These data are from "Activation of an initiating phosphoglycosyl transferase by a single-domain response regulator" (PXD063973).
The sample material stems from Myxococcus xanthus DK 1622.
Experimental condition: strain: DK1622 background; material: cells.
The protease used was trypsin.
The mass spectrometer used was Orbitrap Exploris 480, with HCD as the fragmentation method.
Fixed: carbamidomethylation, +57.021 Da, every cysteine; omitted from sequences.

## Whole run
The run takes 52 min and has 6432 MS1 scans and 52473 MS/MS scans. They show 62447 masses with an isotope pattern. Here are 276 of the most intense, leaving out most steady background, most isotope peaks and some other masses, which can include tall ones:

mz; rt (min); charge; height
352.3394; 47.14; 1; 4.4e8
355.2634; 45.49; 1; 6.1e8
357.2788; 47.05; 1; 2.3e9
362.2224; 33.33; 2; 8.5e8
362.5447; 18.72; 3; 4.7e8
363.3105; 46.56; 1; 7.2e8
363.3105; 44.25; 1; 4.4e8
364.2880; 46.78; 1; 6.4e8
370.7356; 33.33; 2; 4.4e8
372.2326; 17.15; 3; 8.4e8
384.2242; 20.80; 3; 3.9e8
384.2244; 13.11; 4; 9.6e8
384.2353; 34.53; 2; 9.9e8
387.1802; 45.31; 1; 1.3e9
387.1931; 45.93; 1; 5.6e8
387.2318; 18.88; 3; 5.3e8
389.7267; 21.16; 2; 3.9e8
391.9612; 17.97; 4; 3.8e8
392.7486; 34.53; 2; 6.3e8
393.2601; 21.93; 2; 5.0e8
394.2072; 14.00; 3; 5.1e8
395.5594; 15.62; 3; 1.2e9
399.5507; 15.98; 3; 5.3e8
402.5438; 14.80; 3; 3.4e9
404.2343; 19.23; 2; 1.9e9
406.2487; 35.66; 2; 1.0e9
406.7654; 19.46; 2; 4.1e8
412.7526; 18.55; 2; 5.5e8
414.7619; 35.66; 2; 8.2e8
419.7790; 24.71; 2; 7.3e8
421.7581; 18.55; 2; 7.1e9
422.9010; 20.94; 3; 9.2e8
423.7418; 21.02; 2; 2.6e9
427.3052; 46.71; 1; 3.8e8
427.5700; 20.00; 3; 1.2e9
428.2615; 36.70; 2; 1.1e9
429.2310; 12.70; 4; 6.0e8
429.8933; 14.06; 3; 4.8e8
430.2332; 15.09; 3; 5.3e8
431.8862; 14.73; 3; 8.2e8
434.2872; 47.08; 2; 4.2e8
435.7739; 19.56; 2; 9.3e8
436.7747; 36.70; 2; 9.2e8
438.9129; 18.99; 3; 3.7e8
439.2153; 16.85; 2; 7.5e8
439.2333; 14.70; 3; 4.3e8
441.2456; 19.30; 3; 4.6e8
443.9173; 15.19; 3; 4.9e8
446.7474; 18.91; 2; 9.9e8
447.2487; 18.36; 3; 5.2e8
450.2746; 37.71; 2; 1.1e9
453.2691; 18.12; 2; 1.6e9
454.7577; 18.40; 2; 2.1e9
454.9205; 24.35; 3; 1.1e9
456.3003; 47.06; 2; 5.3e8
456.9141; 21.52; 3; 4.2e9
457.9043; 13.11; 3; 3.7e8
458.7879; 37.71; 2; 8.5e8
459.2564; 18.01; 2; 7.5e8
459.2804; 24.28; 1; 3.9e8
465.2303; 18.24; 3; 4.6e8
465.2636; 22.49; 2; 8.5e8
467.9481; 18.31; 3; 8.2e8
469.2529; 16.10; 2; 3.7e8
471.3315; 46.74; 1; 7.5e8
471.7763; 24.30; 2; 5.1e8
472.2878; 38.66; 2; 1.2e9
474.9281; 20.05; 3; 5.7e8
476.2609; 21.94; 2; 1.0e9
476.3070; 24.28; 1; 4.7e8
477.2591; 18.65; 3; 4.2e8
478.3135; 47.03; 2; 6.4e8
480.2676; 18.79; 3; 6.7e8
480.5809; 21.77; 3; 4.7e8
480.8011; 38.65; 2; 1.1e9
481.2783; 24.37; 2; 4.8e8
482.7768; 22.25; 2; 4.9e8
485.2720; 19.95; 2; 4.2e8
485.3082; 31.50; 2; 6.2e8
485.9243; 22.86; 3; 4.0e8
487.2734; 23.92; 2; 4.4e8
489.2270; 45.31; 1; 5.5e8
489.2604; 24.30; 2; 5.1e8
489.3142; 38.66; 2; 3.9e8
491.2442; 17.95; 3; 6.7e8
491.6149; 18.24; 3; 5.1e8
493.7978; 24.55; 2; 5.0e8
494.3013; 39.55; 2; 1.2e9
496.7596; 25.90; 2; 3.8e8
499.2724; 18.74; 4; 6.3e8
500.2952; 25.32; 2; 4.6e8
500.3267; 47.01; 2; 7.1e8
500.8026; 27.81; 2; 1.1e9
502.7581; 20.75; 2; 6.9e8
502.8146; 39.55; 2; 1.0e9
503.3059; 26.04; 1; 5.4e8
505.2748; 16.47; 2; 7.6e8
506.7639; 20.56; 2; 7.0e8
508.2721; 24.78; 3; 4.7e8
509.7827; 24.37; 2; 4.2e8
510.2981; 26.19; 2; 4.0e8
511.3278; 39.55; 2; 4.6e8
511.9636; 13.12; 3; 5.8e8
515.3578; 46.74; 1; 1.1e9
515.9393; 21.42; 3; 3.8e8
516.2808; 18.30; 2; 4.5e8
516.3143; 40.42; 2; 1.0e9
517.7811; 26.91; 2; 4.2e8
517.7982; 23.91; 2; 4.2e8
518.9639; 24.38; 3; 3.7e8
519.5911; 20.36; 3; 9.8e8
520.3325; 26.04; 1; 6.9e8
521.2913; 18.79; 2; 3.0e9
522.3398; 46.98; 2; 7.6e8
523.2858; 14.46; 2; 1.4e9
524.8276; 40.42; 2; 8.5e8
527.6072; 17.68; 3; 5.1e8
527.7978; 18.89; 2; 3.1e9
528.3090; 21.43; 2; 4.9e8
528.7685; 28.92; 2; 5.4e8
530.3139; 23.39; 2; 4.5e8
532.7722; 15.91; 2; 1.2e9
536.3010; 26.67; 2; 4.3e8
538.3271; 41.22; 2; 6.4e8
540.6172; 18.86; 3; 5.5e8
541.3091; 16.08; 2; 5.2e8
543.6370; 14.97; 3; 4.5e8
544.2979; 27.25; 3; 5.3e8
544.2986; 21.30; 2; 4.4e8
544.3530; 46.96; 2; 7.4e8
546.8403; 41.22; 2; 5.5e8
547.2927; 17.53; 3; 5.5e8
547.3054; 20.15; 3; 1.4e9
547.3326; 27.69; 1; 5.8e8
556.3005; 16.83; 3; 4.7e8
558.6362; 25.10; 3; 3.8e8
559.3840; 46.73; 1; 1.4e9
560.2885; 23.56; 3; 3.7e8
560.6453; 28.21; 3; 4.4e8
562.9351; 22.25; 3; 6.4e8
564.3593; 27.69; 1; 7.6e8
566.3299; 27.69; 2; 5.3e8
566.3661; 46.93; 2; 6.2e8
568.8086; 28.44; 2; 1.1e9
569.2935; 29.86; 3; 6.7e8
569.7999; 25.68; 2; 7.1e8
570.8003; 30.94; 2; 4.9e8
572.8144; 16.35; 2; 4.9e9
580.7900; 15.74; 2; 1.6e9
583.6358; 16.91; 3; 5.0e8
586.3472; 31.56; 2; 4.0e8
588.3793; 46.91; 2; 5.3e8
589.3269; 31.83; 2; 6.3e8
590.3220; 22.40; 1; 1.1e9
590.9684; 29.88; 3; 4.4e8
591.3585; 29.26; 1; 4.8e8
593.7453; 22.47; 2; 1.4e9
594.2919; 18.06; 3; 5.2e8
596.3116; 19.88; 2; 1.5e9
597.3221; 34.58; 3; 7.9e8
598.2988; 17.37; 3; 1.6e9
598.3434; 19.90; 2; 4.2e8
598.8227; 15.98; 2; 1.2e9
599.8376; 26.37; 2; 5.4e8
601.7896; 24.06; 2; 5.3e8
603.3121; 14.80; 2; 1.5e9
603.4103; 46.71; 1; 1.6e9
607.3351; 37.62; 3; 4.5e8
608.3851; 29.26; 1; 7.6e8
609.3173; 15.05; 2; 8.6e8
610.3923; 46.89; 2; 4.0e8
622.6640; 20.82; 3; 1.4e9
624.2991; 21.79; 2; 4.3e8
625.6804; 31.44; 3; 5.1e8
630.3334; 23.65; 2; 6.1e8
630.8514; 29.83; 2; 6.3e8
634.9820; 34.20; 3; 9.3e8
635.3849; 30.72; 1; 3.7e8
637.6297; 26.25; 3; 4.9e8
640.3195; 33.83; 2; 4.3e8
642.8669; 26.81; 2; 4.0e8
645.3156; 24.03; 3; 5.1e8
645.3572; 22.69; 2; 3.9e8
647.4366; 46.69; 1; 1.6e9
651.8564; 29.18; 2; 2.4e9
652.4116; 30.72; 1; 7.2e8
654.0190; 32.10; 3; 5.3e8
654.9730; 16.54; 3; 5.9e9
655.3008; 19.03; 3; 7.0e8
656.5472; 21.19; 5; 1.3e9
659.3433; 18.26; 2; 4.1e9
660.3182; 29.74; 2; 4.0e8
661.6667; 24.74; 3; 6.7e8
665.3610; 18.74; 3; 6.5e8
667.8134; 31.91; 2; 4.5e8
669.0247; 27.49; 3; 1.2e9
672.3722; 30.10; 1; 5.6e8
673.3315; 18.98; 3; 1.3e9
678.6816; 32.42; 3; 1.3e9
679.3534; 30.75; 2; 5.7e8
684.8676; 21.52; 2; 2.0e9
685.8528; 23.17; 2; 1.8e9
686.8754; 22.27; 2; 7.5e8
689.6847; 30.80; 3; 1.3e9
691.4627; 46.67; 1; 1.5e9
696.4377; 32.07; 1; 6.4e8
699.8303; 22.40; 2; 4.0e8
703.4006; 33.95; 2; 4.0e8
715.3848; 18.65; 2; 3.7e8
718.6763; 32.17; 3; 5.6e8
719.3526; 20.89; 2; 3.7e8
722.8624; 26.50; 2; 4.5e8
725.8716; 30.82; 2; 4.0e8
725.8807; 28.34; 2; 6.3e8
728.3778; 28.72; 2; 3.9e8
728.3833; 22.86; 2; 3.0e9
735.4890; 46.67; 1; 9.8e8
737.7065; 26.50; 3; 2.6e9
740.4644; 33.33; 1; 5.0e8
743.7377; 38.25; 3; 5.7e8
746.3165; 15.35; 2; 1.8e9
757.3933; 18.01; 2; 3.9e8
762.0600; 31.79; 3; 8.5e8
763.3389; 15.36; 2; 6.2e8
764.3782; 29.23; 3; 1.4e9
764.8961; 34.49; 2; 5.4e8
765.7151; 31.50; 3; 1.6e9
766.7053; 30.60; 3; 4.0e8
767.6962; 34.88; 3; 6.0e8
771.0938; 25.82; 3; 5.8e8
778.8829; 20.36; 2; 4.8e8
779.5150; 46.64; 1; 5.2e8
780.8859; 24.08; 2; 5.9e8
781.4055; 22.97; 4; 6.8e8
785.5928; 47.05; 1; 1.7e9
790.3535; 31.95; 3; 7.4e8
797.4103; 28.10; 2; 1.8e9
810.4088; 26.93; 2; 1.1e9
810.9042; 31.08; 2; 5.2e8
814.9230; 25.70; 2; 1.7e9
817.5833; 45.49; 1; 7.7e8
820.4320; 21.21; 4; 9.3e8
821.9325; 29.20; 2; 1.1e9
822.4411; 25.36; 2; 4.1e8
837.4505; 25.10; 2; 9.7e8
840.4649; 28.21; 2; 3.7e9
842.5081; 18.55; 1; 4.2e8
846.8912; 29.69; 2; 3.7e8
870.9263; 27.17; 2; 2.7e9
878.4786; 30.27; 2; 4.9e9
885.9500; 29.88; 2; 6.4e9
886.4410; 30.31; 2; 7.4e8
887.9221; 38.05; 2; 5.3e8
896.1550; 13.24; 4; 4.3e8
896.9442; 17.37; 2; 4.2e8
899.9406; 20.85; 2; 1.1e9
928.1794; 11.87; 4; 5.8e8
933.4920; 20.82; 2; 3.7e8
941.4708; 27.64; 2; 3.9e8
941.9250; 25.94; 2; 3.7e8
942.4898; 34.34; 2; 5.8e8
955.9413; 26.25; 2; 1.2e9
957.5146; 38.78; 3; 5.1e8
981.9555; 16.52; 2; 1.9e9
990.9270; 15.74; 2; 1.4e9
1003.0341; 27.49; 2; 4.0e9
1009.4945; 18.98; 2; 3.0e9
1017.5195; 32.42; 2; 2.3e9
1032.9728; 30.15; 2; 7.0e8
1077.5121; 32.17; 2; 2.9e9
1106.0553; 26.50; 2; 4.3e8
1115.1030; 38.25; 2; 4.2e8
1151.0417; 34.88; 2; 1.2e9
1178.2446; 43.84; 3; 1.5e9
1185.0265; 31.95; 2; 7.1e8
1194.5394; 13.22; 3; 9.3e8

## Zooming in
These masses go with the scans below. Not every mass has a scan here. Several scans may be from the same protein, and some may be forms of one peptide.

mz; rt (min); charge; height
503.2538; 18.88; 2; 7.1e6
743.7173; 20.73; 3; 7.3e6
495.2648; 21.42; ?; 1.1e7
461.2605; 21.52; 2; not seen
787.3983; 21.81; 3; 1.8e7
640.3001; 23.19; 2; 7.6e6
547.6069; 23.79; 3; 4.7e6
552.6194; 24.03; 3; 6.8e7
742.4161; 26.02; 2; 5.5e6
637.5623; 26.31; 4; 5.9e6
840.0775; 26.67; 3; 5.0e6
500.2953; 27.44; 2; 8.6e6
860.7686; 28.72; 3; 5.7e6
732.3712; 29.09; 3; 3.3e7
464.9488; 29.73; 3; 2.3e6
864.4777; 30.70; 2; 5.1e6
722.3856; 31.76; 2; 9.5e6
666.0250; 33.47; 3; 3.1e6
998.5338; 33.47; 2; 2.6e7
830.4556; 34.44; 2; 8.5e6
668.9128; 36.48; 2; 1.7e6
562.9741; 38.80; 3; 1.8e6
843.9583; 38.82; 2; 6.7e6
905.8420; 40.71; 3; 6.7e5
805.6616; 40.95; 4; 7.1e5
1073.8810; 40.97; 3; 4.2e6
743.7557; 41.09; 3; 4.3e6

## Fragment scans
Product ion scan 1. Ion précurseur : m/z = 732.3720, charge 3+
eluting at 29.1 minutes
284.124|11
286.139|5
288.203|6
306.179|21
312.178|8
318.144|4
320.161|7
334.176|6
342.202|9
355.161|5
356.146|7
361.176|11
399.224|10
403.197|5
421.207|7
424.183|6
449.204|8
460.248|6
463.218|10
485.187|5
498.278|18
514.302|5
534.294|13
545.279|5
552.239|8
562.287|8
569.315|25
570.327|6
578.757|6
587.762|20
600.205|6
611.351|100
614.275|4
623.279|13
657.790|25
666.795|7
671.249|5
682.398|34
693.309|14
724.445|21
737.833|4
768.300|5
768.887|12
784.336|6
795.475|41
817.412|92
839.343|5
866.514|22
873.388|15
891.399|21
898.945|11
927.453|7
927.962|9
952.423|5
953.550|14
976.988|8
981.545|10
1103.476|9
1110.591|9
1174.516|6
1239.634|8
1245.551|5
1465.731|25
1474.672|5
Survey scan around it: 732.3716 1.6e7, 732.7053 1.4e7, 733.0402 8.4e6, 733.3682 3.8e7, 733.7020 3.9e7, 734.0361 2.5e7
Leading candidate: IEVGYPAPEEEDAILASVHR
Assignment confidence: confident, 99%
From: Transcriptional regulator (MXAN_2475, Q1D9H8)
Fragment assignments: 286.14 -> int(EVG) | 312.18 -> y(2) | 318.14 -> int(GYP) | 320.16 -> int(VGY) | 342.20 -> b(3) | 356.15 -> int(PEE) | 399.22 -> b(4) | 449.20 -> int(EVGY) | 485.19 -> int(PEEE) | 498.28 -> y(4) | 534.29 -> a(5) | 562.29 -> b(5) | 569.32 -> y(5) | 671.25 -> int(PEEEDA) | 682.40 -> y(6) | 768.89 -> y(14) 2+ | 817.41 -> y(15) 2+ | 866.51 -> y(8) | 898.95 -> y(16) 2+ | 927.45 -> y(17) 2+ | 927.96 -> y(17) 2+ iso1 | 976.99 -> y(18) 2+ | 981.55 -> y(9) | 1110.59 -> y(10) | 1239.63 -> y(11) | 1465.73 -> y(13)
Probably co-isolated: FVHFDSSAPDAASAALPPELR, charge 3, m/z 733.36; its peaks: 288.20 -> y(2) | 514.30 -> y(4) | 611.35 -> y(5) | 795.48 -> y(7) | 891.40 -> b(8) | 1103.48 -> b(10) | 1174.52 -> b(11) | 1245.55 -> b(12)

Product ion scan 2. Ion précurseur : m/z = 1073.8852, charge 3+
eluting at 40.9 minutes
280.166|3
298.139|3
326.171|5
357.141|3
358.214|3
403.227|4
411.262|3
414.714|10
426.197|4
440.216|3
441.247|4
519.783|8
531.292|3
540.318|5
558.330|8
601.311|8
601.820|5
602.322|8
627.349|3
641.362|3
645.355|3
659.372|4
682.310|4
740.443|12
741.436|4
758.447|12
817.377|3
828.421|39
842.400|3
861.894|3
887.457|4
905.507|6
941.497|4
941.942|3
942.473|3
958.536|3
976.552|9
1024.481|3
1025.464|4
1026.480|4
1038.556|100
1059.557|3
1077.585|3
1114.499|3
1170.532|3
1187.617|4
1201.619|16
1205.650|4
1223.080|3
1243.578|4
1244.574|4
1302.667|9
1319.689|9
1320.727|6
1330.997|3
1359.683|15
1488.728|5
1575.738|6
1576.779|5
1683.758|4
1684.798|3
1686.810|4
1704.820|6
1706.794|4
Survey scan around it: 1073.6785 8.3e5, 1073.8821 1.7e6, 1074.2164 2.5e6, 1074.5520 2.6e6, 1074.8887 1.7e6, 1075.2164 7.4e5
Leading candidate: LSPLFTVFATQNPVESEGTYPLPEAQLDR
Assignment confidence: probable, 90%
From: Transcriptional regulator (MXAN_2475, Q1D9H8)
Fragment assignments: 280.17 -> b(3)-H2O | 298.14 -> int(PEA) | 326.17 -> int(PVE) | 358.21 -> int(PLF) | 403.23 -> y(3) | 411.26 -> b(4) | 414.71 -> y(7) 2+ | 426.20 -> int(PEAQ) | 440.22 -> int(NPVE) | 519.78 -> y(9) 2+ | 531.29 -> y(4) | 540.32 -> b(5)-H2O | 558.33 -> b(5) | 601.31 -> y(10) 2+ | 602.32 -> y(5) | 641.36 -> b(6)-H2O | 659.37 -> b(6) | 740.44 -> b(7)-H2O | 758.45 -> b(7) | 828.42 -> y(7) | 905.51 -> b(8) | 941.50 -> y(8) | 942.47 -> y(17)-NH3 2+ | 958.54 -> b(9)-H2O | 976.55 -> b(9) | 1038.56 -> y(9) | 1077.59 -> b(10) | 1201.62 -> y(10) | 1205.65 -> b(11) | 1223.08 -> y(22)-NH3 2+ | 1302.67 -> y(11) | 1319.69 -> b(12) | 1359.68 -> y(12) | 1488.73 -> y(13) | 1575.74 -> y(14) | 1686.81 -> y(15)-H2O | 1704.82 -> y(15)

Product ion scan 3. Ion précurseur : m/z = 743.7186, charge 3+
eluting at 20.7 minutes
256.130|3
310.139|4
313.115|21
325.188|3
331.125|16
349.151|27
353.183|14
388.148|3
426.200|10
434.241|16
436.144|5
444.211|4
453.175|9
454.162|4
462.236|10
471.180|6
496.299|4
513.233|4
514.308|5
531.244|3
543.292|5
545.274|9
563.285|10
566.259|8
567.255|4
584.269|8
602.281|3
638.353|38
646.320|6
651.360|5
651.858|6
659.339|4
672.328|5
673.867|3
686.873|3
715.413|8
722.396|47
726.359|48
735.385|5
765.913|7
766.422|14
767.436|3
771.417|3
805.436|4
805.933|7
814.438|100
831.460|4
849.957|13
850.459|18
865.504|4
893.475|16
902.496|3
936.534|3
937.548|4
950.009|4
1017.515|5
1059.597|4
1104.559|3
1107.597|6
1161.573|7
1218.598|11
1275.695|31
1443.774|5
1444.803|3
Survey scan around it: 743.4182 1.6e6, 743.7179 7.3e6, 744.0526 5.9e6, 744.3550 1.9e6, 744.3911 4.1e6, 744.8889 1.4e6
Leading candidate: NDTLSAPSPAPAGNAVQAAHAIR
Assignment confidence: confident, 99%
From: Transcriptional regulator (MXAN_2475, Q1D9H8)
Fragment assignments: 256.13 -> int(SAP) | 313.12 -> b(3)-H2O | 331.13 -> b(3) | 353.18 -> int(APSP) | 426.20 -> b(4)-H2O | 444.21 -> b(4) | 496.30 -> y(4) | 513.23 -> b(5)-H2O | 531.24 -> b(5) | 584.27 -> b(6)-H2O | 602.28 -> b(6) | 638.35 -> y(13) 2+ | 673.87 -> y(14) 2+ | 722.40 -> y(15) 2+ | 765.91 -> y(16) 2+ | 766.42 -> y(7) | 805.44 -> y(17)-H2O 2+ | 805.93 -> y(17)-NH3 2+ | 814.44 -> y(17) 2+ | 849.96 -> y(18) 2+ | 850.46 -> y(18) 2+ iso1 | 865.50 -> y(8) | 893.48 -> y(19) 2+ | 936.53 -> y(9) | 950.01 -> y(20) 2+ | 1107.60 -> y(11) | 1161.57 -> b(13)-H2O | 1275.70 -> y(13) | 1443.77 -> y(15)

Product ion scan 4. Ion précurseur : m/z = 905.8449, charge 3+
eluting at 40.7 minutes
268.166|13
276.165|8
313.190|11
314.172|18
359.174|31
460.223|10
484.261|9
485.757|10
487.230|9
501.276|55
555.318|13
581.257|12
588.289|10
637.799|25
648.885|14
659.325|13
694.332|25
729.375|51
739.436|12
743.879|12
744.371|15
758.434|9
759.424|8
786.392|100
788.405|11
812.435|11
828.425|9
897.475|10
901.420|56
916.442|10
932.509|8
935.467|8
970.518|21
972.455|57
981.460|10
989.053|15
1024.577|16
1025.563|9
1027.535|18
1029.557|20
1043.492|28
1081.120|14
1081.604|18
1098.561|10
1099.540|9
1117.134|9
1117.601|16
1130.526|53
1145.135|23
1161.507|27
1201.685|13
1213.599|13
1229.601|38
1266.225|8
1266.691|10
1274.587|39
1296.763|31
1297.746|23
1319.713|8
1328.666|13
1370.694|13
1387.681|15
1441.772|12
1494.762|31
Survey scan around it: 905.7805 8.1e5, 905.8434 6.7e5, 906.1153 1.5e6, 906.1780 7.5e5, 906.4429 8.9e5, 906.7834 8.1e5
Leading candidate: ALELGALALQIKPAIDAGPDAWNLVR
Assignment confidence: confident, 99%
From: Protein-glutamate methylesterase/protein-glutamine glutaminase 2 (cheB2, Q1D225)
Fragment assignments: 313.19 -> int(ALQ) | 314.17 -> b(3) | 485.76 -> y(8) 2+ | 555.32 -> b(6) | 739.44 -> b(8) | 758.43 -> y(6) | 932.51 -> y(17) 2+ | 970.52 -> y(8) | 989.05 -> y(18) 2+ | 1024.58 -> y(19) 2+ | 1027.54 -> y(9) | 1081.12 -> y(20) 2+ | 1098.56 -> y(10) | 1145.14 -> y(22) 2+ | 1201.69 -> y(23) 2+ | 1213.60 -> y(11) | 1266.23 -> y(24) 2+ | 1494.76 -> y(14)

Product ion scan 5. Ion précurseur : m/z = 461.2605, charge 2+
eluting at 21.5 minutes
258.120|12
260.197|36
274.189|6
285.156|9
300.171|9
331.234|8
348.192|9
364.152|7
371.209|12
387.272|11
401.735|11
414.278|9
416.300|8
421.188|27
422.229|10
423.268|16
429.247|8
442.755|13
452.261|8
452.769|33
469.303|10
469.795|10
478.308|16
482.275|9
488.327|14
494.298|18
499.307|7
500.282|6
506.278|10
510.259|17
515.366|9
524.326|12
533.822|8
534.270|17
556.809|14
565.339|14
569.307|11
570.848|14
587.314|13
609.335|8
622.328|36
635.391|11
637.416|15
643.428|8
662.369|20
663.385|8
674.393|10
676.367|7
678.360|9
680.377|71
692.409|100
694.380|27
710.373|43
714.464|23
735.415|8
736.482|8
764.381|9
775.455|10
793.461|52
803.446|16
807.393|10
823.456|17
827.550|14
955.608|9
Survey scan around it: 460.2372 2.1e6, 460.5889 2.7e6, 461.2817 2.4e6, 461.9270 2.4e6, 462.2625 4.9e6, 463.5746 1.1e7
Leading candidate: TQGFTLVR
Assignment confidence: confident, 99%
From: Transcriptional regulator (MXAN_2475, Q1D9H8)
Fragment assignments: 274.19 -> y(2) | 387.27 -> y(3) | 401.74 -> y(7)-H2O 2+ | 452.26 -> precursor-H2O 2+ | 488.33 -> y(4) | 635.39 -> y(5) | 674.39 -> y(6)-H2O | 692.41 -> y(6) | 803.45 -> y(7)-NH3

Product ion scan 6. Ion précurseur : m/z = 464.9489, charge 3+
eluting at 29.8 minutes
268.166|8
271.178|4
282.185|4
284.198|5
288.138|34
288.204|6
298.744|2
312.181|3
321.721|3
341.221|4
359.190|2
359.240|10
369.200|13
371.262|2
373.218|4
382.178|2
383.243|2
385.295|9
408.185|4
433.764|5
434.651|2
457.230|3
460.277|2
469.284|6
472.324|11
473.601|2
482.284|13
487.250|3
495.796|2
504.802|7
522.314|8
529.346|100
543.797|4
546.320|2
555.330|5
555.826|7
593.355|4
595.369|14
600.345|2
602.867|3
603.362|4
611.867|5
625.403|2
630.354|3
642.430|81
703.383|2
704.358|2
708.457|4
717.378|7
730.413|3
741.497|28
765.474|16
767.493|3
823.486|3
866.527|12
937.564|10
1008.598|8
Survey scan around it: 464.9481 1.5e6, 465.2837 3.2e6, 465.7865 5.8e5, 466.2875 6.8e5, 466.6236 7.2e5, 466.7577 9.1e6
Leading candidate: AVLTAATGLLLGHR
Assignment confidence: confident, 99%
From: Lipoprotein (MXAN_4747, Q1D364)
Fragment assignments: 284.20 -> b(3) | 312.18 -> y(2) | 369.20 -> y(3) | 383.24 -> y(7) 2+ | 433.76 -> y(8) 2+ | 460.28 -> y(9)-H2O 2+ | 469.28 -> y(9) 2+ | 482.28 -> y(4) | 495.80 -> y(10)-H2O 2+ | 504.80 -> y(10) 2+ | 546.32 -> y(11)-H2O 2+ | 555.33 -> y(11) 2+ | 595.37 -> y(5) | 602.87 -> y(12)-H2O 2+ | 603.36 -> y(12)-NH3 2+ | 611.87 -> y(12) 2+ | 708.46 -> y(6) | 765.47 -> y(7) | 866.53 -> y(8) | 937.56 -> y(9) | 1008.60 -> y(10)

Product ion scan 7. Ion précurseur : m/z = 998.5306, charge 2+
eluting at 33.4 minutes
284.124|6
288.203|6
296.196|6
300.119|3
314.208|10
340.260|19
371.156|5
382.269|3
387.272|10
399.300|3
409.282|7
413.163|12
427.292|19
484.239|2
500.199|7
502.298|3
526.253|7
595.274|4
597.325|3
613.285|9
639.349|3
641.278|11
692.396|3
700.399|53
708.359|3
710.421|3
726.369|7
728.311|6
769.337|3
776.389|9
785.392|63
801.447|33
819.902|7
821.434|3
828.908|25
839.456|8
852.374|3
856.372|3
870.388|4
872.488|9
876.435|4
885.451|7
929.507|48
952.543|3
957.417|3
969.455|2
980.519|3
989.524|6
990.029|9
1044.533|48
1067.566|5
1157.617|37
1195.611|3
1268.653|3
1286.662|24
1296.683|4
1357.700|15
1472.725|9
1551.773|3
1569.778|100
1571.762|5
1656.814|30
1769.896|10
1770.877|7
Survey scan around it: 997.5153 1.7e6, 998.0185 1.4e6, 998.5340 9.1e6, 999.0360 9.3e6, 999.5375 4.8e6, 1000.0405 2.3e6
Leading candidate: LLLSPDAELDGATPTDVLR
Assignment confidence: confident, 99%
From: Transcriptional regulator (MXAN_2475, Q1D9H8)
Fragment assignments: 284.12 -> int(PDA) | 288.20 -> y(2) | 296.20 -> int(LLS-H2O) | 300.12 -> int(SPD) | 314.21 -> int(LLS) | 340.26 -> b(3) | 371.16 -> int(SPDA) | 387.27 -> y(3) | 399.30 -> a(4) | 409.28 -> b(4)-H2O | 427.29 -> b(4) | 502.30 -> y(4) | 526.25 -> int(PDAEL) | 641.28 -> int(PDAELD) | 692.40 -> b(7)-H2O | 700.40 -> y(6) | 776.39 -> y(15)-H2O 2+ | 785.39 -> y(15) 2+ | 801.45 -> y(7) | 819.90 -> y(16)-H2O 2+ | 821.43 -> b(8)-H2O | 828.91 -> y(16) 2+ | 839.46 -> b(8) | 872.49 -> y(8) | 885.45 -> y(17) 2+ | 929.51 -> y(9) | 952.54 -> b(9) | 989.52 -> precursor-H2O 2+ | 990.03 -> precursor-NH3 2+ | 1044.53 -> y(10) | 1067.57 -> b(10) | 1157.62 -> y(11) | 1268.65 -> y(12)-H2O | 1286.66 -> y(12) | 1357.70 -> y(13) | 1472.73 -> y(14) | 1551.77 -> y(15)-H2O | 1569.78 -> y(15) | 1656.81 -> y(16) | 1769.90 -> y(17)

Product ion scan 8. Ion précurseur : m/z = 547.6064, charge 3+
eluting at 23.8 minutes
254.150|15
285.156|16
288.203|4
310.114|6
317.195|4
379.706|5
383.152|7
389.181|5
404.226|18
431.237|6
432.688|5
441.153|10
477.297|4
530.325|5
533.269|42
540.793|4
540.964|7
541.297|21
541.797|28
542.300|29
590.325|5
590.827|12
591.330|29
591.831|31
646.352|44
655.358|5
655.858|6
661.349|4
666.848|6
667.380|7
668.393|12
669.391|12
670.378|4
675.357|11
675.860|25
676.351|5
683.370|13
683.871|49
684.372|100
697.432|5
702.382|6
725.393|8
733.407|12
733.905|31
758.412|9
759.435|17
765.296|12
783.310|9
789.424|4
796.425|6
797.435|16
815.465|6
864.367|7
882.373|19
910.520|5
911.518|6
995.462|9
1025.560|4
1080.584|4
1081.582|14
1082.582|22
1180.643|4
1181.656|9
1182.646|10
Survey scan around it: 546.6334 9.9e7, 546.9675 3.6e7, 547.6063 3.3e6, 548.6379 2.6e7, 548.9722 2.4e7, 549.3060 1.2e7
Leading candidate: DGHMPSGTVLLESAAR
Assignment confidence: confident, 99%
From: Protein-glutamate methylesterase/protein-glutamine glutaminase 2 (cheB2, Q1D225)
Fragment assignments: 310.11 -> b(3) | 317.20 -> y(3) | 383.15 -> b(8)-H2O 2+ | 404.23 -> y(4) | 432.69 -> b(9)-H2O 2+ | 441.15 -> b(4) | 533.27 -> y(5) | 591.83 -> y(12)-H2O 2+ | 646.35 -> y(6) | 759.44 -> y(7) | 765.30 -> b(8)-H2O | 783.31 -> b(8) | 864.37 -> b(9)-H2O | 882.37 -> b(9) | 995.46 -> b(10) | 1182.65 -> y(12)-H2O

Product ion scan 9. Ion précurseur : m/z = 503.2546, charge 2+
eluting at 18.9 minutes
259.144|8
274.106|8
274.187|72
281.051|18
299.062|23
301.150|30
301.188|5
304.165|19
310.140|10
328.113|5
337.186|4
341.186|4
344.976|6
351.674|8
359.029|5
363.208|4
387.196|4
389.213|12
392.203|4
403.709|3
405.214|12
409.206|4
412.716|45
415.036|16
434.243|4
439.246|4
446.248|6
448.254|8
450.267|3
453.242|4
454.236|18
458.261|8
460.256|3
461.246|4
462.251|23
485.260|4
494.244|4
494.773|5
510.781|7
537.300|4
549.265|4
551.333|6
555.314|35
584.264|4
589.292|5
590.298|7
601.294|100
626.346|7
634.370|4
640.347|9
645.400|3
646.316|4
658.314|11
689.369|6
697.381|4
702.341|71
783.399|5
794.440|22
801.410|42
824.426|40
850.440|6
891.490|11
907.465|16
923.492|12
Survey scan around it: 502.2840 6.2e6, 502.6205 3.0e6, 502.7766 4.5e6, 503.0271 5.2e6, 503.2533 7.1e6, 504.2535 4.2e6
Leading candidate: GFVTPDDVR
Assignment confidence: confident, 98%
From: Transcriptional regulator (MXAN_2475, Q1D9H8)
Fragment assignments: 274.19 -> y(2) | 301.15 -> y(5) 2+ | 304.17 -> b(3) | 328.11 -> int(PDD) | 351.67 -> y(6) 2+ | 389.21 -> y(3) | 392.20 -> y(7)-H2O 2+ | 405.21 -> b(4) | 494.24 -> precursor-H2O 2+ | 584.26 -> y(5)-NH3 | 601.29 -> y(5) | 702.34 -> y(6) | 783.40 -> y(7)-H2O | 801.41 -> y(7)

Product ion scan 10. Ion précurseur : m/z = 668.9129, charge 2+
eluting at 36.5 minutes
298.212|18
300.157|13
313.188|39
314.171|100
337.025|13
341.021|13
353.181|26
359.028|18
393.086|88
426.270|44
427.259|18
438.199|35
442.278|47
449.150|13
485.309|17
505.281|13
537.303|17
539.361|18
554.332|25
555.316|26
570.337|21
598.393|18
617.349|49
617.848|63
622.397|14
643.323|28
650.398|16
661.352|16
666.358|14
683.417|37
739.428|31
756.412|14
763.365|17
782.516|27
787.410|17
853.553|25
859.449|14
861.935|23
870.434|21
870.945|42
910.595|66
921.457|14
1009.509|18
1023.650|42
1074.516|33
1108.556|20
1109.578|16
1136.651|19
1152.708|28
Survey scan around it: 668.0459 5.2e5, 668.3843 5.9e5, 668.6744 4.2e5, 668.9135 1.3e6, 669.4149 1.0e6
Compared with scan 4, this peptide measures about 1378.70 Da lighter. Recurring here: scan 4's b(3), b(6) and b(8).
Leading candidate: ALELGALALQIKP
Assignment confidence: confident, 99%
From: Protein-glutamate methylesterase/protein-glutamine glutaminase 2 (cheB2, Q1D225)
Fragment assignments: 298.21 -> int(LAL) | 300.16 -> int(ELG) | 313.19 -> int(ALQ) | 314.17 -> b(3) | 426.27 -> int(LALQ) | 427.26 -> b(4) | 485.31 -> y(4) | 537.30 -> b(6)-H2O | 555.32 -> b(6) | 598.39 -> y(5) | 650.40 -> b(7)-H2O | 739.43 -> b(8) | 782.52 -> y(7) | 853.55 -> y(8) | 1023.65 -> y(10) | 1152.71 -> y(11)

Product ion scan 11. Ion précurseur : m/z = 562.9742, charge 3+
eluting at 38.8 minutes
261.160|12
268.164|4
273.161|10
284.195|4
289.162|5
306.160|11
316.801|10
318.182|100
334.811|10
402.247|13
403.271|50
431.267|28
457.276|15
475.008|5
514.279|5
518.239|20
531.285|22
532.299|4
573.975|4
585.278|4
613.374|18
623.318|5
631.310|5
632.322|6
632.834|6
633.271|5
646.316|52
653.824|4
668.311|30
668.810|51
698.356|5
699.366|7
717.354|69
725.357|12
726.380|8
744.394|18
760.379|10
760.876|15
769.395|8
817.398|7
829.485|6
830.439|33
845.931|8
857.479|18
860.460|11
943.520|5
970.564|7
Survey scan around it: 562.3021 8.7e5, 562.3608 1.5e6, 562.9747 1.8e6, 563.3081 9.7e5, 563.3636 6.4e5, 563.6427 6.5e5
Leading candidate: GPIFTDLLLADEINR
Assignment confidence: confident, 99%
From: Transcriptional regulator (MXAN_2475, Q1D9H8)
Fragment assignments: 268.16 -> b(3) | 289.16 -> y(2) | 402.25 -> y(3) | 531.29 -> y(4) | 631.31 -> b(6) | 646.32 -> y(5) | 717.35 -> y(6) | 726.38 -> b(7)-H2O | 744.39 -> b(7) | 829.49 -> a(8) | 830.44 -> y(7) | 857.48 -> b(8) | 943.52 -> y(8) | 970.56 -> b(9)

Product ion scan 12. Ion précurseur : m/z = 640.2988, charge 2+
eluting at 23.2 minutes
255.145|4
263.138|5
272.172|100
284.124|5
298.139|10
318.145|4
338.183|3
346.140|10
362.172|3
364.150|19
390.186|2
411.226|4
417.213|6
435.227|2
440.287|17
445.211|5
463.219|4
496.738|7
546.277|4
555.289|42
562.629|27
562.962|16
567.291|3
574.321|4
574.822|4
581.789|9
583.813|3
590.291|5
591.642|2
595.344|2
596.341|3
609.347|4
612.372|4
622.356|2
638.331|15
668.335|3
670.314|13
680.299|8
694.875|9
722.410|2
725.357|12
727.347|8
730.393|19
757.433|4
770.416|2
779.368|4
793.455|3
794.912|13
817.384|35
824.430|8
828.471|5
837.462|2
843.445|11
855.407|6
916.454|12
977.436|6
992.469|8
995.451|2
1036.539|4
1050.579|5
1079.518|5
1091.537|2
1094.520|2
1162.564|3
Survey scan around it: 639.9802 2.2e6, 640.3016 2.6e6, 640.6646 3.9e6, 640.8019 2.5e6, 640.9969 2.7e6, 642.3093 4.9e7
Leading candidate: EAYVFDPADPR
Assignment confidence: confident, 99%
From: Lipoprotein (MXAN_4747, Q1D364)
Fragment assignments: 255.15 -> y(2)-NH3 | 263.14 -> int(YV) | 272.17 -> y(2) | 284.12 -> int(DPA) | 346.14 -> b(3)-H2O | 362.17 -> int(VFD) | 364.15 -> b(3) | 435.23 -> a(4) | 445.21 -> b(4)-H2O | 463.22 -> b(4) | 555.29 -> y(5) | 670.31 -> y(6) | 817.38 -> y(7) | 916.45 -> y(8) | 1079.52 -> y(9)

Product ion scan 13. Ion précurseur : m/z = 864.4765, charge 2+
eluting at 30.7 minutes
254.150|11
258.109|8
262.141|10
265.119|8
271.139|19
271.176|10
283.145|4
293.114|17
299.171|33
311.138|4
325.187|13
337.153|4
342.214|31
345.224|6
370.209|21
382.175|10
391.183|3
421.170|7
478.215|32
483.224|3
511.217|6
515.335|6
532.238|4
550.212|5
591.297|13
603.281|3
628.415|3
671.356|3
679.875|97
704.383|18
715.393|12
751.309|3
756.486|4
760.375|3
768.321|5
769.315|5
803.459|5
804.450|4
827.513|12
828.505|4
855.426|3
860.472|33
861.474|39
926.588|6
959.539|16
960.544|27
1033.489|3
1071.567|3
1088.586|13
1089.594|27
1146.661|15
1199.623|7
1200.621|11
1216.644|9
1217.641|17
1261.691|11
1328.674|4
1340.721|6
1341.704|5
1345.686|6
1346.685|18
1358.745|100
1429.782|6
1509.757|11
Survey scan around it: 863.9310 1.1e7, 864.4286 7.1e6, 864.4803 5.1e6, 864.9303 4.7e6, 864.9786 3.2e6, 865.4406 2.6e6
Leading candidate: AGVAAPN[Deamidated]GYVAQLGIIGR
Assignment confidence: confident, 99%
From: Lipoprotein (MXAN_4747, Q1D364)
Fragment assignments: 271.18 -> a(4) | 299.17 -> b(4) | 342.21 -> a(5) | 345.22 -> y(3) | 370.21 -> b(5) | 515.34 -> y(5) | 532.24 -> int(PN[Deamidated]GYV) | 603.28 -> int(PN[Deamidated]GYVA) | 628.42 -> y(6) | 671.36 -> y(13)-NH3 2+ | 679.88 -> y(13) 2+ | 715.39 -> y(14) 2+ | 827.51 -> y(8) | 926.59 -> y(9) | 1146.66 -> y(11) | 1261.69 -> y(12) | 1358.75 -> y(13) | 1429.78 -> y(14)

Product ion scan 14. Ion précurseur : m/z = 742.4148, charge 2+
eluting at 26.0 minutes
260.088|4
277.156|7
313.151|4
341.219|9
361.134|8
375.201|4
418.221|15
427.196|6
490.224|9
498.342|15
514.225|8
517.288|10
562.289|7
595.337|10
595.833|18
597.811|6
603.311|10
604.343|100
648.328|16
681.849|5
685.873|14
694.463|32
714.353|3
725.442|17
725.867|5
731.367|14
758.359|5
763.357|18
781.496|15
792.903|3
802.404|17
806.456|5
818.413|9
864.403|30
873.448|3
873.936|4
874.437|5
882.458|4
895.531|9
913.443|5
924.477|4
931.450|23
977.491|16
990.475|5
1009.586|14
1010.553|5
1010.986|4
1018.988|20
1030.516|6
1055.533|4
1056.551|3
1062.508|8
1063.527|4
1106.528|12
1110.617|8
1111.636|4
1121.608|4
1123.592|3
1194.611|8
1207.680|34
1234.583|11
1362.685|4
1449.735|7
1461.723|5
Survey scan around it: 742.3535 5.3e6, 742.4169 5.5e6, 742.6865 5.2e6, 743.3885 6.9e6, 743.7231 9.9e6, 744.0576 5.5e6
Leading candidate: IYPTNNSPVPIIR
Assignment confidence: confident, 99%
From: Lipoprotein (MXAN_4747, Q1D364)
Fragment assignments: 277.16 -> b(2) | 313.15 -> int(PTN) | 427.20 -> int(PTNN) | 498.34 -> y(4) | 514.23 -> int(PTNNS) | 595.34 -> y(11)-H2O 2+ | 595.83 -> y(11)-NH3 2+ | 604.34 -> y(11) 2+ | 685.87 -> y(12) 2+ | 694.46 -> y(6) | 781.50 -> y(7) | 895.53 -> y(8) | 1009.59 -> y(9) | 1110.62 -> y(10) | 1207.68 -> y(11)
Probably co-isolated: TSGDTQSVSKQELTDMVWGR, charge 3, m/z 742.36; its peaks: 361.13 -> b(4) | 418.22 -> y(3) | 517.29 -> y(4) | 648.33 -> y(5) | 763.36 -> y(6) | 864.40 -> y(7) | 977.49 -> y(8) | 1106.53 -> y(9) | 1234.58 -> y(10) | 1362.69 -> y(11)

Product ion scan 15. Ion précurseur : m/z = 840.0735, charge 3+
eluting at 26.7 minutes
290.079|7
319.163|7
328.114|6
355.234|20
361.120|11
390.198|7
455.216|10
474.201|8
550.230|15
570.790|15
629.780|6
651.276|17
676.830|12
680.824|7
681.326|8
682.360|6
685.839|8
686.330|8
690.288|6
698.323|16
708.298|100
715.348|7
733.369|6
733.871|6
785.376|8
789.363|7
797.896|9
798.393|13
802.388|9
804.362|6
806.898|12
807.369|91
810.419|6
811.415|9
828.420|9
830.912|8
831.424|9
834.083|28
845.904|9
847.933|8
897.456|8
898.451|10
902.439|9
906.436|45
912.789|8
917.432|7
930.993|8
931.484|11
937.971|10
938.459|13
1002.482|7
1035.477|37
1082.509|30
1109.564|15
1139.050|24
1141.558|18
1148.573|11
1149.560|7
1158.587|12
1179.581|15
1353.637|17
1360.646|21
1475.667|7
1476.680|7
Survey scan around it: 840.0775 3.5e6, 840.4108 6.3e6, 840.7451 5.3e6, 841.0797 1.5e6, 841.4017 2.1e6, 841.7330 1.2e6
Leading candidate: QLICEALSKDPDIEVVGTCADGK
Assignment confidence: confident, 99%
From: Protein-glutamate methylesterase/protein-glutamine glutaminase 2 (cheB2, Q1D225)
Fragment assignments: 290.08 -> int(CE) | 319.16 -> y(3) | 328.11 -> int(DPD) | 355.23 -> b(3) | 361.12 -> int(CEA) | 390.20 -> y(4) | 455.22 -> int(PDIE) | 474.20 -> int(ICEA) | 550.23 -> y(5) | 570.79 -> b(10)-H2O 2+ | 651.28 -> y(6) | 676.83 -> b(12)-H2O 2+ | 680.82 -> y(13) 2+ | 681.33 -> y(13) 2+ iso1 | 685.84 -> b(12) 2+ | 690.29 -> y(7)-H2O | 698.32 -> b(6)-NH3 | 708.30 -> y(7) | 715.35 -> b(6) | 733.37 -> b(13)-H2O 2+ | 733.87 -> b(13)-NH3 2+ | 789.36 -> y(8)-H2O | 797.90 -> b(14)-H2O 2+ | 798.39 -> b(14)-NH3 2+ | 802.39 -> y(15) 2+ | 806.90 -> b(14) 2+ | 807.37 -> y(8) | 810.42 -> b(7)-H2O | 811.42 -> b(7)-NH3 | 828.42 -> b(7) | 834.08 -> precursor-H2O 3+ | 845.90 -> y(16) 2+ | 847.93 -> b(15)-NH3 2+ | 897.46 -> b(8)-H2O | 902.44 -> y(17) 2+ | 906.44 -> y(9) | 937.97 -> y(18) 2+ | 1002.48 -> y(19) 2+ | 1035.48 -> y(10) | 1082.51 -> y(20) 2+ | 1139.05 -> y(21) 2+ | 1141.56 -> b(10)-NH3 | 1148.57 -> y(11) | 1158.59 -> b(10) | 1353.64 -> b(12)-NH3 | 1360.65 -> y(13) | 1475.67 -> y(14) | 1476.68 -> y(14) iso1

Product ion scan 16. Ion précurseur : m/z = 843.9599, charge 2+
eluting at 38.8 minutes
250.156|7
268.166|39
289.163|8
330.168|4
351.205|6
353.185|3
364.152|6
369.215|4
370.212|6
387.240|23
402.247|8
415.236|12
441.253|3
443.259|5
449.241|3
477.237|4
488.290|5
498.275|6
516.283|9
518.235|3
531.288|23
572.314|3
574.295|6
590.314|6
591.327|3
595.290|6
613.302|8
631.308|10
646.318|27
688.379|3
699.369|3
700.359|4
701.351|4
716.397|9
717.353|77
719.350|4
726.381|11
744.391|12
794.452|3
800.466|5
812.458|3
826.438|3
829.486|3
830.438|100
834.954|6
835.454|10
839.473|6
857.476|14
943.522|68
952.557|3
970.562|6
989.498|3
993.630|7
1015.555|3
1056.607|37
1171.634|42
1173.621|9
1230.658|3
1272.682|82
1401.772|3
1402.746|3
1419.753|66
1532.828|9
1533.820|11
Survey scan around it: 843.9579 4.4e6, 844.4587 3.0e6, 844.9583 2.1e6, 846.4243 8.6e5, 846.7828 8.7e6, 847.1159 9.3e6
The same neutral mass as scan 11, in a different charge state and at about the same time. Shared peaks include scan 11's b(9), y(2), y(3), y(4), y(5), y(6), y(7) and y(8).
Leading candidate: GPIFTDLLLADEINR
Assignment confidence: confident, 99%
From: Transcriptional regulator (MXAN_2475, Q1D9H8)
Fragment assignments: 250.16 -> b(3)-H2O | 268.17 -> b(3) | 289.16 -> y(2) | 330.17 -> int(TDL) | 364.15 -> int(FTD) | 387.24 -> a(4) | 402.25 -> y(3) | 415.24 -> b(4) | 477.24 -> int(IFTD) | 488.29 -> a(5) | 498.28 -> b(5)-H2O | 516.28 -> b(5) | 531.29 -> y(4) | 613.30 -> b(6)-H2O | 631.31 -> b(6) | 646.32 -> y(5) | 716.40 -> a(7) | 717.35 -> y(6) | 726.38 -> b(7)-H2O | 744.39 -> b(7) | 829.49 -> a(8) | 830.44 -> y(7) | 834.95 -> precursor-H2O 2+ | 835.45 -> precursor-H2O 2+ iso1 | 839.47 -> b(8)-H2O | 857.48 -> b(8) | 943.52 -> y(8) | 952.56 -> b(9)-H2O | 970.56 -> b(9) | 1056.61 -> y(9) | 1171.63 -> y(10) | 1272.68 -> y(11) | 1419.75 -> y(12) | 1532.83 -> y(13) | 1533.82 -> y(13) iso1

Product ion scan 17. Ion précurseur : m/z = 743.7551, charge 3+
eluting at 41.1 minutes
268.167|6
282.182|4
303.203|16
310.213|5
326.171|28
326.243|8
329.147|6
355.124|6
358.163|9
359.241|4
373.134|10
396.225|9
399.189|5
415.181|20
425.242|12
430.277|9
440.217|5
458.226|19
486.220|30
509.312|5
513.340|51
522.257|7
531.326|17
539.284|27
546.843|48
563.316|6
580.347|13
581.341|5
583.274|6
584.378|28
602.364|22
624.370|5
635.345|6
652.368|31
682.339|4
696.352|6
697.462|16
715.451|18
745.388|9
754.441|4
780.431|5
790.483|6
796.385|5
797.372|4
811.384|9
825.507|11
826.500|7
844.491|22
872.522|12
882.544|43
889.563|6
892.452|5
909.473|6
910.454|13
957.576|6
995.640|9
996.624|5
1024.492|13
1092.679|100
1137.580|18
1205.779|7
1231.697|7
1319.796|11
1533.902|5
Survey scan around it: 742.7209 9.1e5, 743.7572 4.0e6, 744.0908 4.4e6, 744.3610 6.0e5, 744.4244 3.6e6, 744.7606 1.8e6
Leading candidate: DIEGAPIDVNLPIGQLAPIVGK
Assignment confidence: confident, 99%
From: Lipoprotein (MXAN_4747, Q1D364)
Fragment assignments: 268.17 -> int(PIG) | 282.18 -> int(API) | 303.20 -> y(3) | 310.21 -> int(PIV) | 326.17 -> int(PID) | 329.15 -> int(DVN) | 358.16 -> b(3) | 396.23 -> int(PIGQ) | 415.18 -> b(4) | 425.24 -> int(PIDV) | 458.23 -> a(5) | 486.22 -> b(5) | 509.31 -> int(PIGQL) | 513.34 -> y(5) | 539.28 -> int(PIDVN) | 546.84 -> y(11) 2+ | 580.35 -> int(PIGQLA) | 583.27 -> b(6) | 584.38 -> y(6) | 652.37 -> int(PIDVNL) | 696.35 -> b(7) | 697.46 -> y(7) | 811.38 -> b(8) | 872.52 -> y(17) 2+ | 882.54 -> y(9) | 892.45 -> b(9)-H2O | 910.45 -> b(9) | 1024.49 -> b(10) | 1092.68 -> y(11) | 1137.58 -> b(11) | 1319.80 -> y(13) | 1533.90 -> y(15)
Probably co-isolated: VLIVDDVASSGDTLELATALAR, charge 3, m/z 743.74; its peaks: 326.24 -> b(3) | 359.24 -> y(3) | 430.28 -> y(4) | 531.33 -> y(5) | 602.36 -> y(6) | 715.45 -> y(7) | 754.44 -> b(7) | 844.49 -> y(8) | 957.58 -> y(9)

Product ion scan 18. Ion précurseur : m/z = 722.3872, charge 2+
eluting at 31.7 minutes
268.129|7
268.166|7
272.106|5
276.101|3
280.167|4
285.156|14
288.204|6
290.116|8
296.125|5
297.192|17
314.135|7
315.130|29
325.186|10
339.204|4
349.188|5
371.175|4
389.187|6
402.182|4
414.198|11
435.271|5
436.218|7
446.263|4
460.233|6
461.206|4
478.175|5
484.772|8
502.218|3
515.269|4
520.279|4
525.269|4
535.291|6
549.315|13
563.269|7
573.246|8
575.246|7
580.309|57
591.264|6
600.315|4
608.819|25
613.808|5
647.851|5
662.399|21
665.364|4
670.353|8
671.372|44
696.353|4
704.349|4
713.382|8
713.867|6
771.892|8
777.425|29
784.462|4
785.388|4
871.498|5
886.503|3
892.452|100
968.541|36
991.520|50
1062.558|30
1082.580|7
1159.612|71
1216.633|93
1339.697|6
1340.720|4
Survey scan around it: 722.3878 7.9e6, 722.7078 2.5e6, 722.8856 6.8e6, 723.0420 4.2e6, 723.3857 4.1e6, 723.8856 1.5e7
Leading candidate: NLGPAVDDLNFIR
Assignment confidence: probable, 90%
From: Lipoprotein (MXAN_4747, Q1D364)
Fragment assignments: 268.13 -> b(3)-NH3 | 268.17 -> int(LGP) | 285.16 -> b(3) | 288.20 -> y(2) | 325.19 -> int(GPAV) | 339.20 -> int(LGPA) | 435.27 -> y(3) | 436.22 -> b(5)-NH3 | 535.29 -> b(6)-NH3 | 549.32 -> y(4) | 580.31 -> y(10) 2+ | 608.82 -> y(11) 2+ | 662.40 -> y(5) | 665.36 -> y(12) 2+ | 713.38 -> precursor-H2O 2+ | 713.87 -> precursor-NH3 2+ | 777.43 -> y(6) | 892.45 -> y(7) | 991.52 -> y(8) | 1062.56 -> y(9) | 1159.61 -> y(10) | 1216.63 -> y(11)
Probably co-isolated: NAEVPLPSEFNPSIPQGLEK, charge 3, m/z 722.71; its peaks: 315.13 -> b(3) | 414.20 -> b(4) | 446.26 -> y(4) | 671.37 -> y(6) | 784.46 -> y(7) | 968.54 -> y(9) | 1082.58 -> y(10)

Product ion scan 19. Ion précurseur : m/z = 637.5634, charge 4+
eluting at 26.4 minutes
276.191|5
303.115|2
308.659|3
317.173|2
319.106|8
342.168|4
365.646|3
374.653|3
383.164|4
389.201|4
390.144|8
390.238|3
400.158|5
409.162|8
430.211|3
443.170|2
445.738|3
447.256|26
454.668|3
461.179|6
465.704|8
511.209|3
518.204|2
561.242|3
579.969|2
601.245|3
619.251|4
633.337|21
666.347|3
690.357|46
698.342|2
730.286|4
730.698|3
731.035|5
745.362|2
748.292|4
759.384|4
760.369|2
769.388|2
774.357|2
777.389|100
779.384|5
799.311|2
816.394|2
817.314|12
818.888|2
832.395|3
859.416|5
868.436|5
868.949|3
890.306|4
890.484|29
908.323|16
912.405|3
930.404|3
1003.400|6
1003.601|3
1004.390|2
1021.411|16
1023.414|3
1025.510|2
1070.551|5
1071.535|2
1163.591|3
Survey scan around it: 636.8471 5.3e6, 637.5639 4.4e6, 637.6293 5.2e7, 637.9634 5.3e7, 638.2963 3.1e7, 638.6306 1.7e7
Leading candidate: ELDPDIEPHERFPIPAAEMNAR
Assignment confidence: possible, 60%
Could also be: something else, possible, 40%
From: Lipoprotein (MXAN_4747, Q1D364), if the peptide is right
Fragment assignments: 430.21 -> y(8) 2+ | 698.34 -> y(18) 3+ | 730.70 -> y(19) 3+ | 731.04 -> y(19) 3+ iso1 | 779.38 -> b(13)-H2O 2+ | 859.42 -> y(8) | 868.44 -> y(15) 2+

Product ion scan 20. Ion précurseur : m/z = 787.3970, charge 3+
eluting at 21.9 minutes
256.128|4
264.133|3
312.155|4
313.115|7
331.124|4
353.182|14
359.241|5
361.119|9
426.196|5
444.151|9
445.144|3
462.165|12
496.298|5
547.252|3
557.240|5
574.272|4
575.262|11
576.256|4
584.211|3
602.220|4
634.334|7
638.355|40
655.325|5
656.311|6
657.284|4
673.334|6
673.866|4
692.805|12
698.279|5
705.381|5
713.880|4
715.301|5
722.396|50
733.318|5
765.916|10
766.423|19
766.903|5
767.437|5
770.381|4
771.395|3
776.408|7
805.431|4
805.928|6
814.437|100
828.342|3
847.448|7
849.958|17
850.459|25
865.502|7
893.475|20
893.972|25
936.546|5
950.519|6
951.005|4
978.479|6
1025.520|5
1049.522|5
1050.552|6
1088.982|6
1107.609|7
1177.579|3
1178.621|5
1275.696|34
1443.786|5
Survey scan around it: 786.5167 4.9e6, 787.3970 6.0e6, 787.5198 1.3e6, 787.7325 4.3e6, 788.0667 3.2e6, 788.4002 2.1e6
Against scan 3, the neutral mass is about 131.04 Da heavier. Recurring here: scan 3's y(13) 2+, y(14) 2+, y(15), y(15) 2+, y(16) 2+, y(17) 2+, y(18) 2+ and y(19) 2+. Moved by the same mass: scan 3's b(3) to 462.17 (b(4) here), b(6) to 733.32 (b(7) here).
Leading candidate: MNDTLSAPSPAPAGNAVQAAHAIR
Assignment confidence: confident, 99%
From: Transcriptional regulator (MXAN_2475, Q1D9H8)
Fragment assignments: 256.13 -> int(SAP) | 313.12 -> int(NDT-H2O) | 331.12 -> int(NDT) | 353.18 -> int(APSP) | 359.24 -> y(3) | 361.12 -> b(3) | 444.15 -> b(4)-H2O | 445.14 -> b(4)-NH3 | 462.17 -> b(4) | 496.30 -> y(4) | 557.24 -> b(5)-H2O | 638.36 -> y(13) 2+ | 673.87 -> y(14) 2+ | 713.88 -> y(15)-NH3 2+ | 715.30 -> b(7)-H2O | 722.40 -> y(15) 2+ | 733.32 -> b(7) | 765.92 -> y(16) 2+ | 766.42 -> y(7) | 805.43 -> y(17)-H2O 2+ | 805.93 -> y(17)-NH3 2+ | 814.44 -> y(17) 2+ | 849.96 -> y(18) 2+ | 850.46 -> y(18) 2+ iso1 | 865.50 -> y(8) | 893.48 -> y(19) 2+ | 893.97 -> y(19) 2+ iso1 | 936.55 -> y(9) | 1107.61 -> y(11) | 1275.70 -> y(13) | 1443.79 -> y(15)

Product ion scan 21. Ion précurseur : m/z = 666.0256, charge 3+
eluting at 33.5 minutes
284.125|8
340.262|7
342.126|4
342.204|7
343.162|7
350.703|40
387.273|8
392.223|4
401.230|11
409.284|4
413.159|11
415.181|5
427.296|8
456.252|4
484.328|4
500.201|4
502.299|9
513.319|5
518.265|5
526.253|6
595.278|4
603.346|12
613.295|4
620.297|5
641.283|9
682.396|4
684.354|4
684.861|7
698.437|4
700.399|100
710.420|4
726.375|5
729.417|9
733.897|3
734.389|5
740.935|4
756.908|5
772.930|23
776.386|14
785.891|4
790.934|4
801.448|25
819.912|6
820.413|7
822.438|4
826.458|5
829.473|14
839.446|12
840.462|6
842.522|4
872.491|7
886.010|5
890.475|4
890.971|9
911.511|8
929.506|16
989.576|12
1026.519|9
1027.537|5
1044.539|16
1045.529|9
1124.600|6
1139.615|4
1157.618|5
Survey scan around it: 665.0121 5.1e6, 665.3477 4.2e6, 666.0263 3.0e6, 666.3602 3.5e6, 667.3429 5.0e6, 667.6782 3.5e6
Same neutral mass as scan 7, at another charge and at about the same time. The peaks in common include that scan's y(3), y(4), y(6), y(7), y(8), y(9), y(10) and y(11).
Leading candidate: LLLSPDAELDGATPTDVLR
Assignment confidence: confident, 99%
From: Transcriptional regulator (MXAN_2475, Q1D9H8)
Fragment assignments: 284.13 -> int(PDA) | 340.26 -> b(3) | 350.70 -> y(6) 2+ | 387.27 -> y(3) | 392.22 -> y(7)-H2O 2+ | 401.23 -> y(7) 2+ | 409.28 -> b(4)-H2O | 415.18 -> int(ELDG) | 427.30 -> b(4) | 456.25 -> y(9)-H2O 2+ | 502.30 -> y(4) | 526.25 -> int(PDAEL) | 603.35 -> y(5) | 641.28 -> int(PDAELD) | 682.40 -> y(6)-H2O | 700.40 -> y(6) | 710.42 -> b(7) | 776.39 -> y(15)-H2O 2+ | 801.45 -> y(7) | 819.91 -> y(16)-H2O 2+ | 820.41 -> y(16)-H2O 2+ iso1 | 839.45 -> b(8) | 872.49 -> y(8) | 911.51 -> y(9)-H2O | 929.51 -> y(9) | 1026.52 -> y(10)-H2O | 1044.54 -> y(10) | 1124.60 -> b(11) | 1139.62 -> y(11)-H2O | 1157.62 -> y(11)

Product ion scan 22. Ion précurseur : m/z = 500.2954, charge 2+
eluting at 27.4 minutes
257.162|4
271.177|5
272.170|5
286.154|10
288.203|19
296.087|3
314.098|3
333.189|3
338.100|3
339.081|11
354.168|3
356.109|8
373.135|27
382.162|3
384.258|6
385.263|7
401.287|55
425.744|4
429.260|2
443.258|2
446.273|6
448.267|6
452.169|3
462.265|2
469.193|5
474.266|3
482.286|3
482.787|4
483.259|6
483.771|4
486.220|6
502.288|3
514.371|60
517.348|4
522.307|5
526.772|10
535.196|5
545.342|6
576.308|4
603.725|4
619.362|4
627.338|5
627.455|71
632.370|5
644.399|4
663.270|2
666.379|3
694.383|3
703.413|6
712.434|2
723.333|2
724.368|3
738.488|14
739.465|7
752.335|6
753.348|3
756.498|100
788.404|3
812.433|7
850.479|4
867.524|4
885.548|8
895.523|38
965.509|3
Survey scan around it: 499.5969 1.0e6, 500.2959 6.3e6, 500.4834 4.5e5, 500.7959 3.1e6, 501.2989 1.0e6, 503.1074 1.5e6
Leading candidate: NEELILLR
Assignment confidence: confident, 99%
From: Lipoprotein (MXAN_4747, Q1D364)
Fragment assignments: 271.18 -> y(2)-NH3 | 288.20 -> y(2) | 356.11 -> b(3)-NH3 | 373.14 -> b(3) | 384.26 -> y(3)-NH3 | 401.29 -> y(3) | 469.19 -> b(4)-NH3 | 486.22 -> b(4) | 514.37 -> y(4) | 627.46 -> y(5) | 694.38 -> b(6)-H2O | 738.49 -> y(6)-H2O | 739.47 -> y(6)-NH3 | 756.50 -> y(6) | 867.52 -> y(7)-H2O | 885.55 -> y(7)

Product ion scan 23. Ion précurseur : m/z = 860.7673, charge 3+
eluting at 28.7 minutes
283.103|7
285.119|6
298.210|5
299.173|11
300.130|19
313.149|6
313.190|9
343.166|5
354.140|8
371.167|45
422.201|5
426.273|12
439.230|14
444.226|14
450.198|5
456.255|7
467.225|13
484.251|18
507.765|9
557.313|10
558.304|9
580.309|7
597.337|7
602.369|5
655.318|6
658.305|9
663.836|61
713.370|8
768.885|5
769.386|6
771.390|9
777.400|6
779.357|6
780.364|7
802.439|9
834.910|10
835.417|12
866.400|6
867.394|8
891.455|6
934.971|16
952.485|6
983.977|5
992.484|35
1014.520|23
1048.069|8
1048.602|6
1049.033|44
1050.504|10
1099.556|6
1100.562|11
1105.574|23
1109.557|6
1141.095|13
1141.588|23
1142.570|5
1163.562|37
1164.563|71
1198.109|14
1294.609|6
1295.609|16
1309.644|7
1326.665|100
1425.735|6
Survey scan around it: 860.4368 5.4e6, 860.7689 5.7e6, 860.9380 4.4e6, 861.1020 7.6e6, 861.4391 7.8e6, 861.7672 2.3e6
Leading candidate: NANALLDSLDQVPNTPDAEKEGLR
Assignment confidence: confident, 99%
From: Lipoprotein (MXAN_4747, Q1D364)
Fragment assignments: 283.10 -> b(3)-NH3 | 299.17 -> int(NAL) | 300.13 -> b(3) | 313.15 -> int(PNT) | 354.14 -> b(4)-NH3 | 371.17 -> b(4) | 439.23 -> int(QVPN) | 456.26 -> y(4)-H2O | 467.23 -> b(5)-NH3 | 484.25 -> b(5) | 507.77 -> y(9) 2+ | 580.31 -> b(6)-NH3 | 597.34 -> b(6) | 655.32 -> y(12)-NH3 2+ | 663.84 -> y(12) 2+ | 713.37 -> y(13) 2+ | 768.89 -> y(14)-NH3 2+ | 769.39 -> y(14)-NH3 2+ iso1 | 777.40 -> y(14) 2+ | 802.44 -> y(7) | 834.91 -> y(15) 2+ | 835.42 -> y(15) 2+ iso1 | 891.46 -> y(16) 2+ | 934.97 -> y(17) 2+ | 983.98 -> y(18)-NH3 2+ | 992.48 -> y(18) 2+ | 1014.52 -> y(9) | 1049.03 -> y(19) 2+ | 1105.57 -> y(20) 2+ | 1141.10 -> y(21) 2+ | 1141.59 -> y(21) 2+ iso1 | 1198.11 -> y(22) 2+ | 1309.64 -> y(12)-NH3 | 1326.67 -> y(12) | 1425.74 -> y(13)
Probably co-isolated: IAIQMPSLSPTM[Oxidation]TEGK, charge 2, m/z 860.44; its peaks: 298.21 -> b(3) | 426.27 -> b(4) | 557.31 -> b(5) | 779.36 -> y(7) | 1163.56 -> y(11) | 1294.61 -> y(12)

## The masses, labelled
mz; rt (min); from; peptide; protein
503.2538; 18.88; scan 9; GFVTPDDVR; Transcriptional regulator (Q1D9H8)
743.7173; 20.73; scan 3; NDTLSAPSPAPAGNAVQAAHAIR; Transcriptional regulator (Q1D9H8)
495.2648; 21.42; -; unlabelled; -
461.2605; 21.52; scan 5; TQGFTLVR; Transcriptional regulator (Q1D9H8)
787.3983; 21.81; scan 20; MNDTLSAPSPAPAGNAVQAAHAIR; Transcriptional regulator (Q1D9H8)
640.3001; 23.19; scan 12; EAYVFDPADPR; Lipoprotein (Q1D364)
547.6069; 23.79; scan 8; DGHMPSGTVLLESAAR; cheB2
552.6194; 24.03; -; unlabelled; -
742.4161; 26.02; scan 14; IYPTNNSPVPIIR; Lipoprotein (Q1D364)
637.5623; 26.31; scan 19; ELDPDIEPHERFPIPAAEMNAR (uncertain); Lipoprotein (Q1D364), if the peptide is right
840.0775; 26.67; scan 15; QLICEALSKDPDIEVVGTCADGK; cheB2
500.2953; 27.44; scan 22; NEELILLR; Lipoprotein (Q1D364)
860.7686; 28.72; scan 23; NANALLDSLDQVPNTPDAEKEGLR; Lipoprotein (Q1D364)
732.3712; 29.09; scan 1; IEVGYPAPEEEDAILASVHR; Transcriptional regulator (Q1D9H8)
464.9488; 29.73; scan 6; AVLTAATGLLLGHR; Lipoprotein (Q1D364)
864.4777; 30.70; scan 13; AGVAAPN[Deamidated]GYVAQLGIIGR; Lipoprotein (Q1D364)
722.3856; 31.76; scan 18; NLGPAVDDLNFIR; Lipoprotein (Q1D364)
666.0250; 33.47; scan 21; LLLSPDAELDGATPTDVLR; Transcriptional regulator (Q1D9H8)
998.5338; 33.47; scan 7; LLLSPDAELDGATPTDVLR; Transcriptional regulator (Q1D9H8)
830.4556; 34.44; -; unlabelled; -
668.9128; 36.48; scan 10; ALELGALALQIKP; cheB2
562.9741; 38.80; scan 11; GPIFTDLLLADEINR; Transcriptional regulator (Q1D9H8)
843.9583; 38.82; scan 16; GPIFTDLLLADEINR; Transcriptional regulator (Q1D9H8)
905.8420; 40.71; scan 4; ALELGALALQIKPAIDAGPDAWNLVR; cheB2
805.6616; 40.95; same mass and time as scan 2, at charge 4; LSPLFTVFATQNPVESEGTYPLPEAQLDR; Transcriptional regulator (Q1D9H8)
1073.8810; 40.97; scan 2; LSPLFTVFATQNPVESEGTYPLPEAQLDR; Transcriptional regulator (Q1D9H8)
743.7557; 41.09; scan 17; DIEGAPIDVNLPIGQLAPIVGK; Lipoprotein (Q1D364)

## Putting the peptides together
- Scans 1, 2, 3, 5, 7, 9, 11, 16, 20 and 21: 8 peptides of Transcriptional regulator (MXAN_2475, Q1D9H8). These scans cover residues 1-24, 104-126, 153-181, 186-205, 285-293 and 304-322 of its 332 residues.
- Scans 4, 8, 10 and 15: 4 peptides of Protein-glutamate methylesterase/protein-glutamine glutaminase 2 (cheB2, Q1D225). These scans cover residues 18-40, 98-123 and 256-271 of its 352 residues.
- Scans 6, 12, 13, 14, 17, 18, 22 and 23: 8 peptides of Lipoprotein (MXAN_4747, Q1D364). These scans cover residues 46-88, 119-142, 161-182, 332-352 and 361-373 of its 447 residues. Scan 19 may belong here too.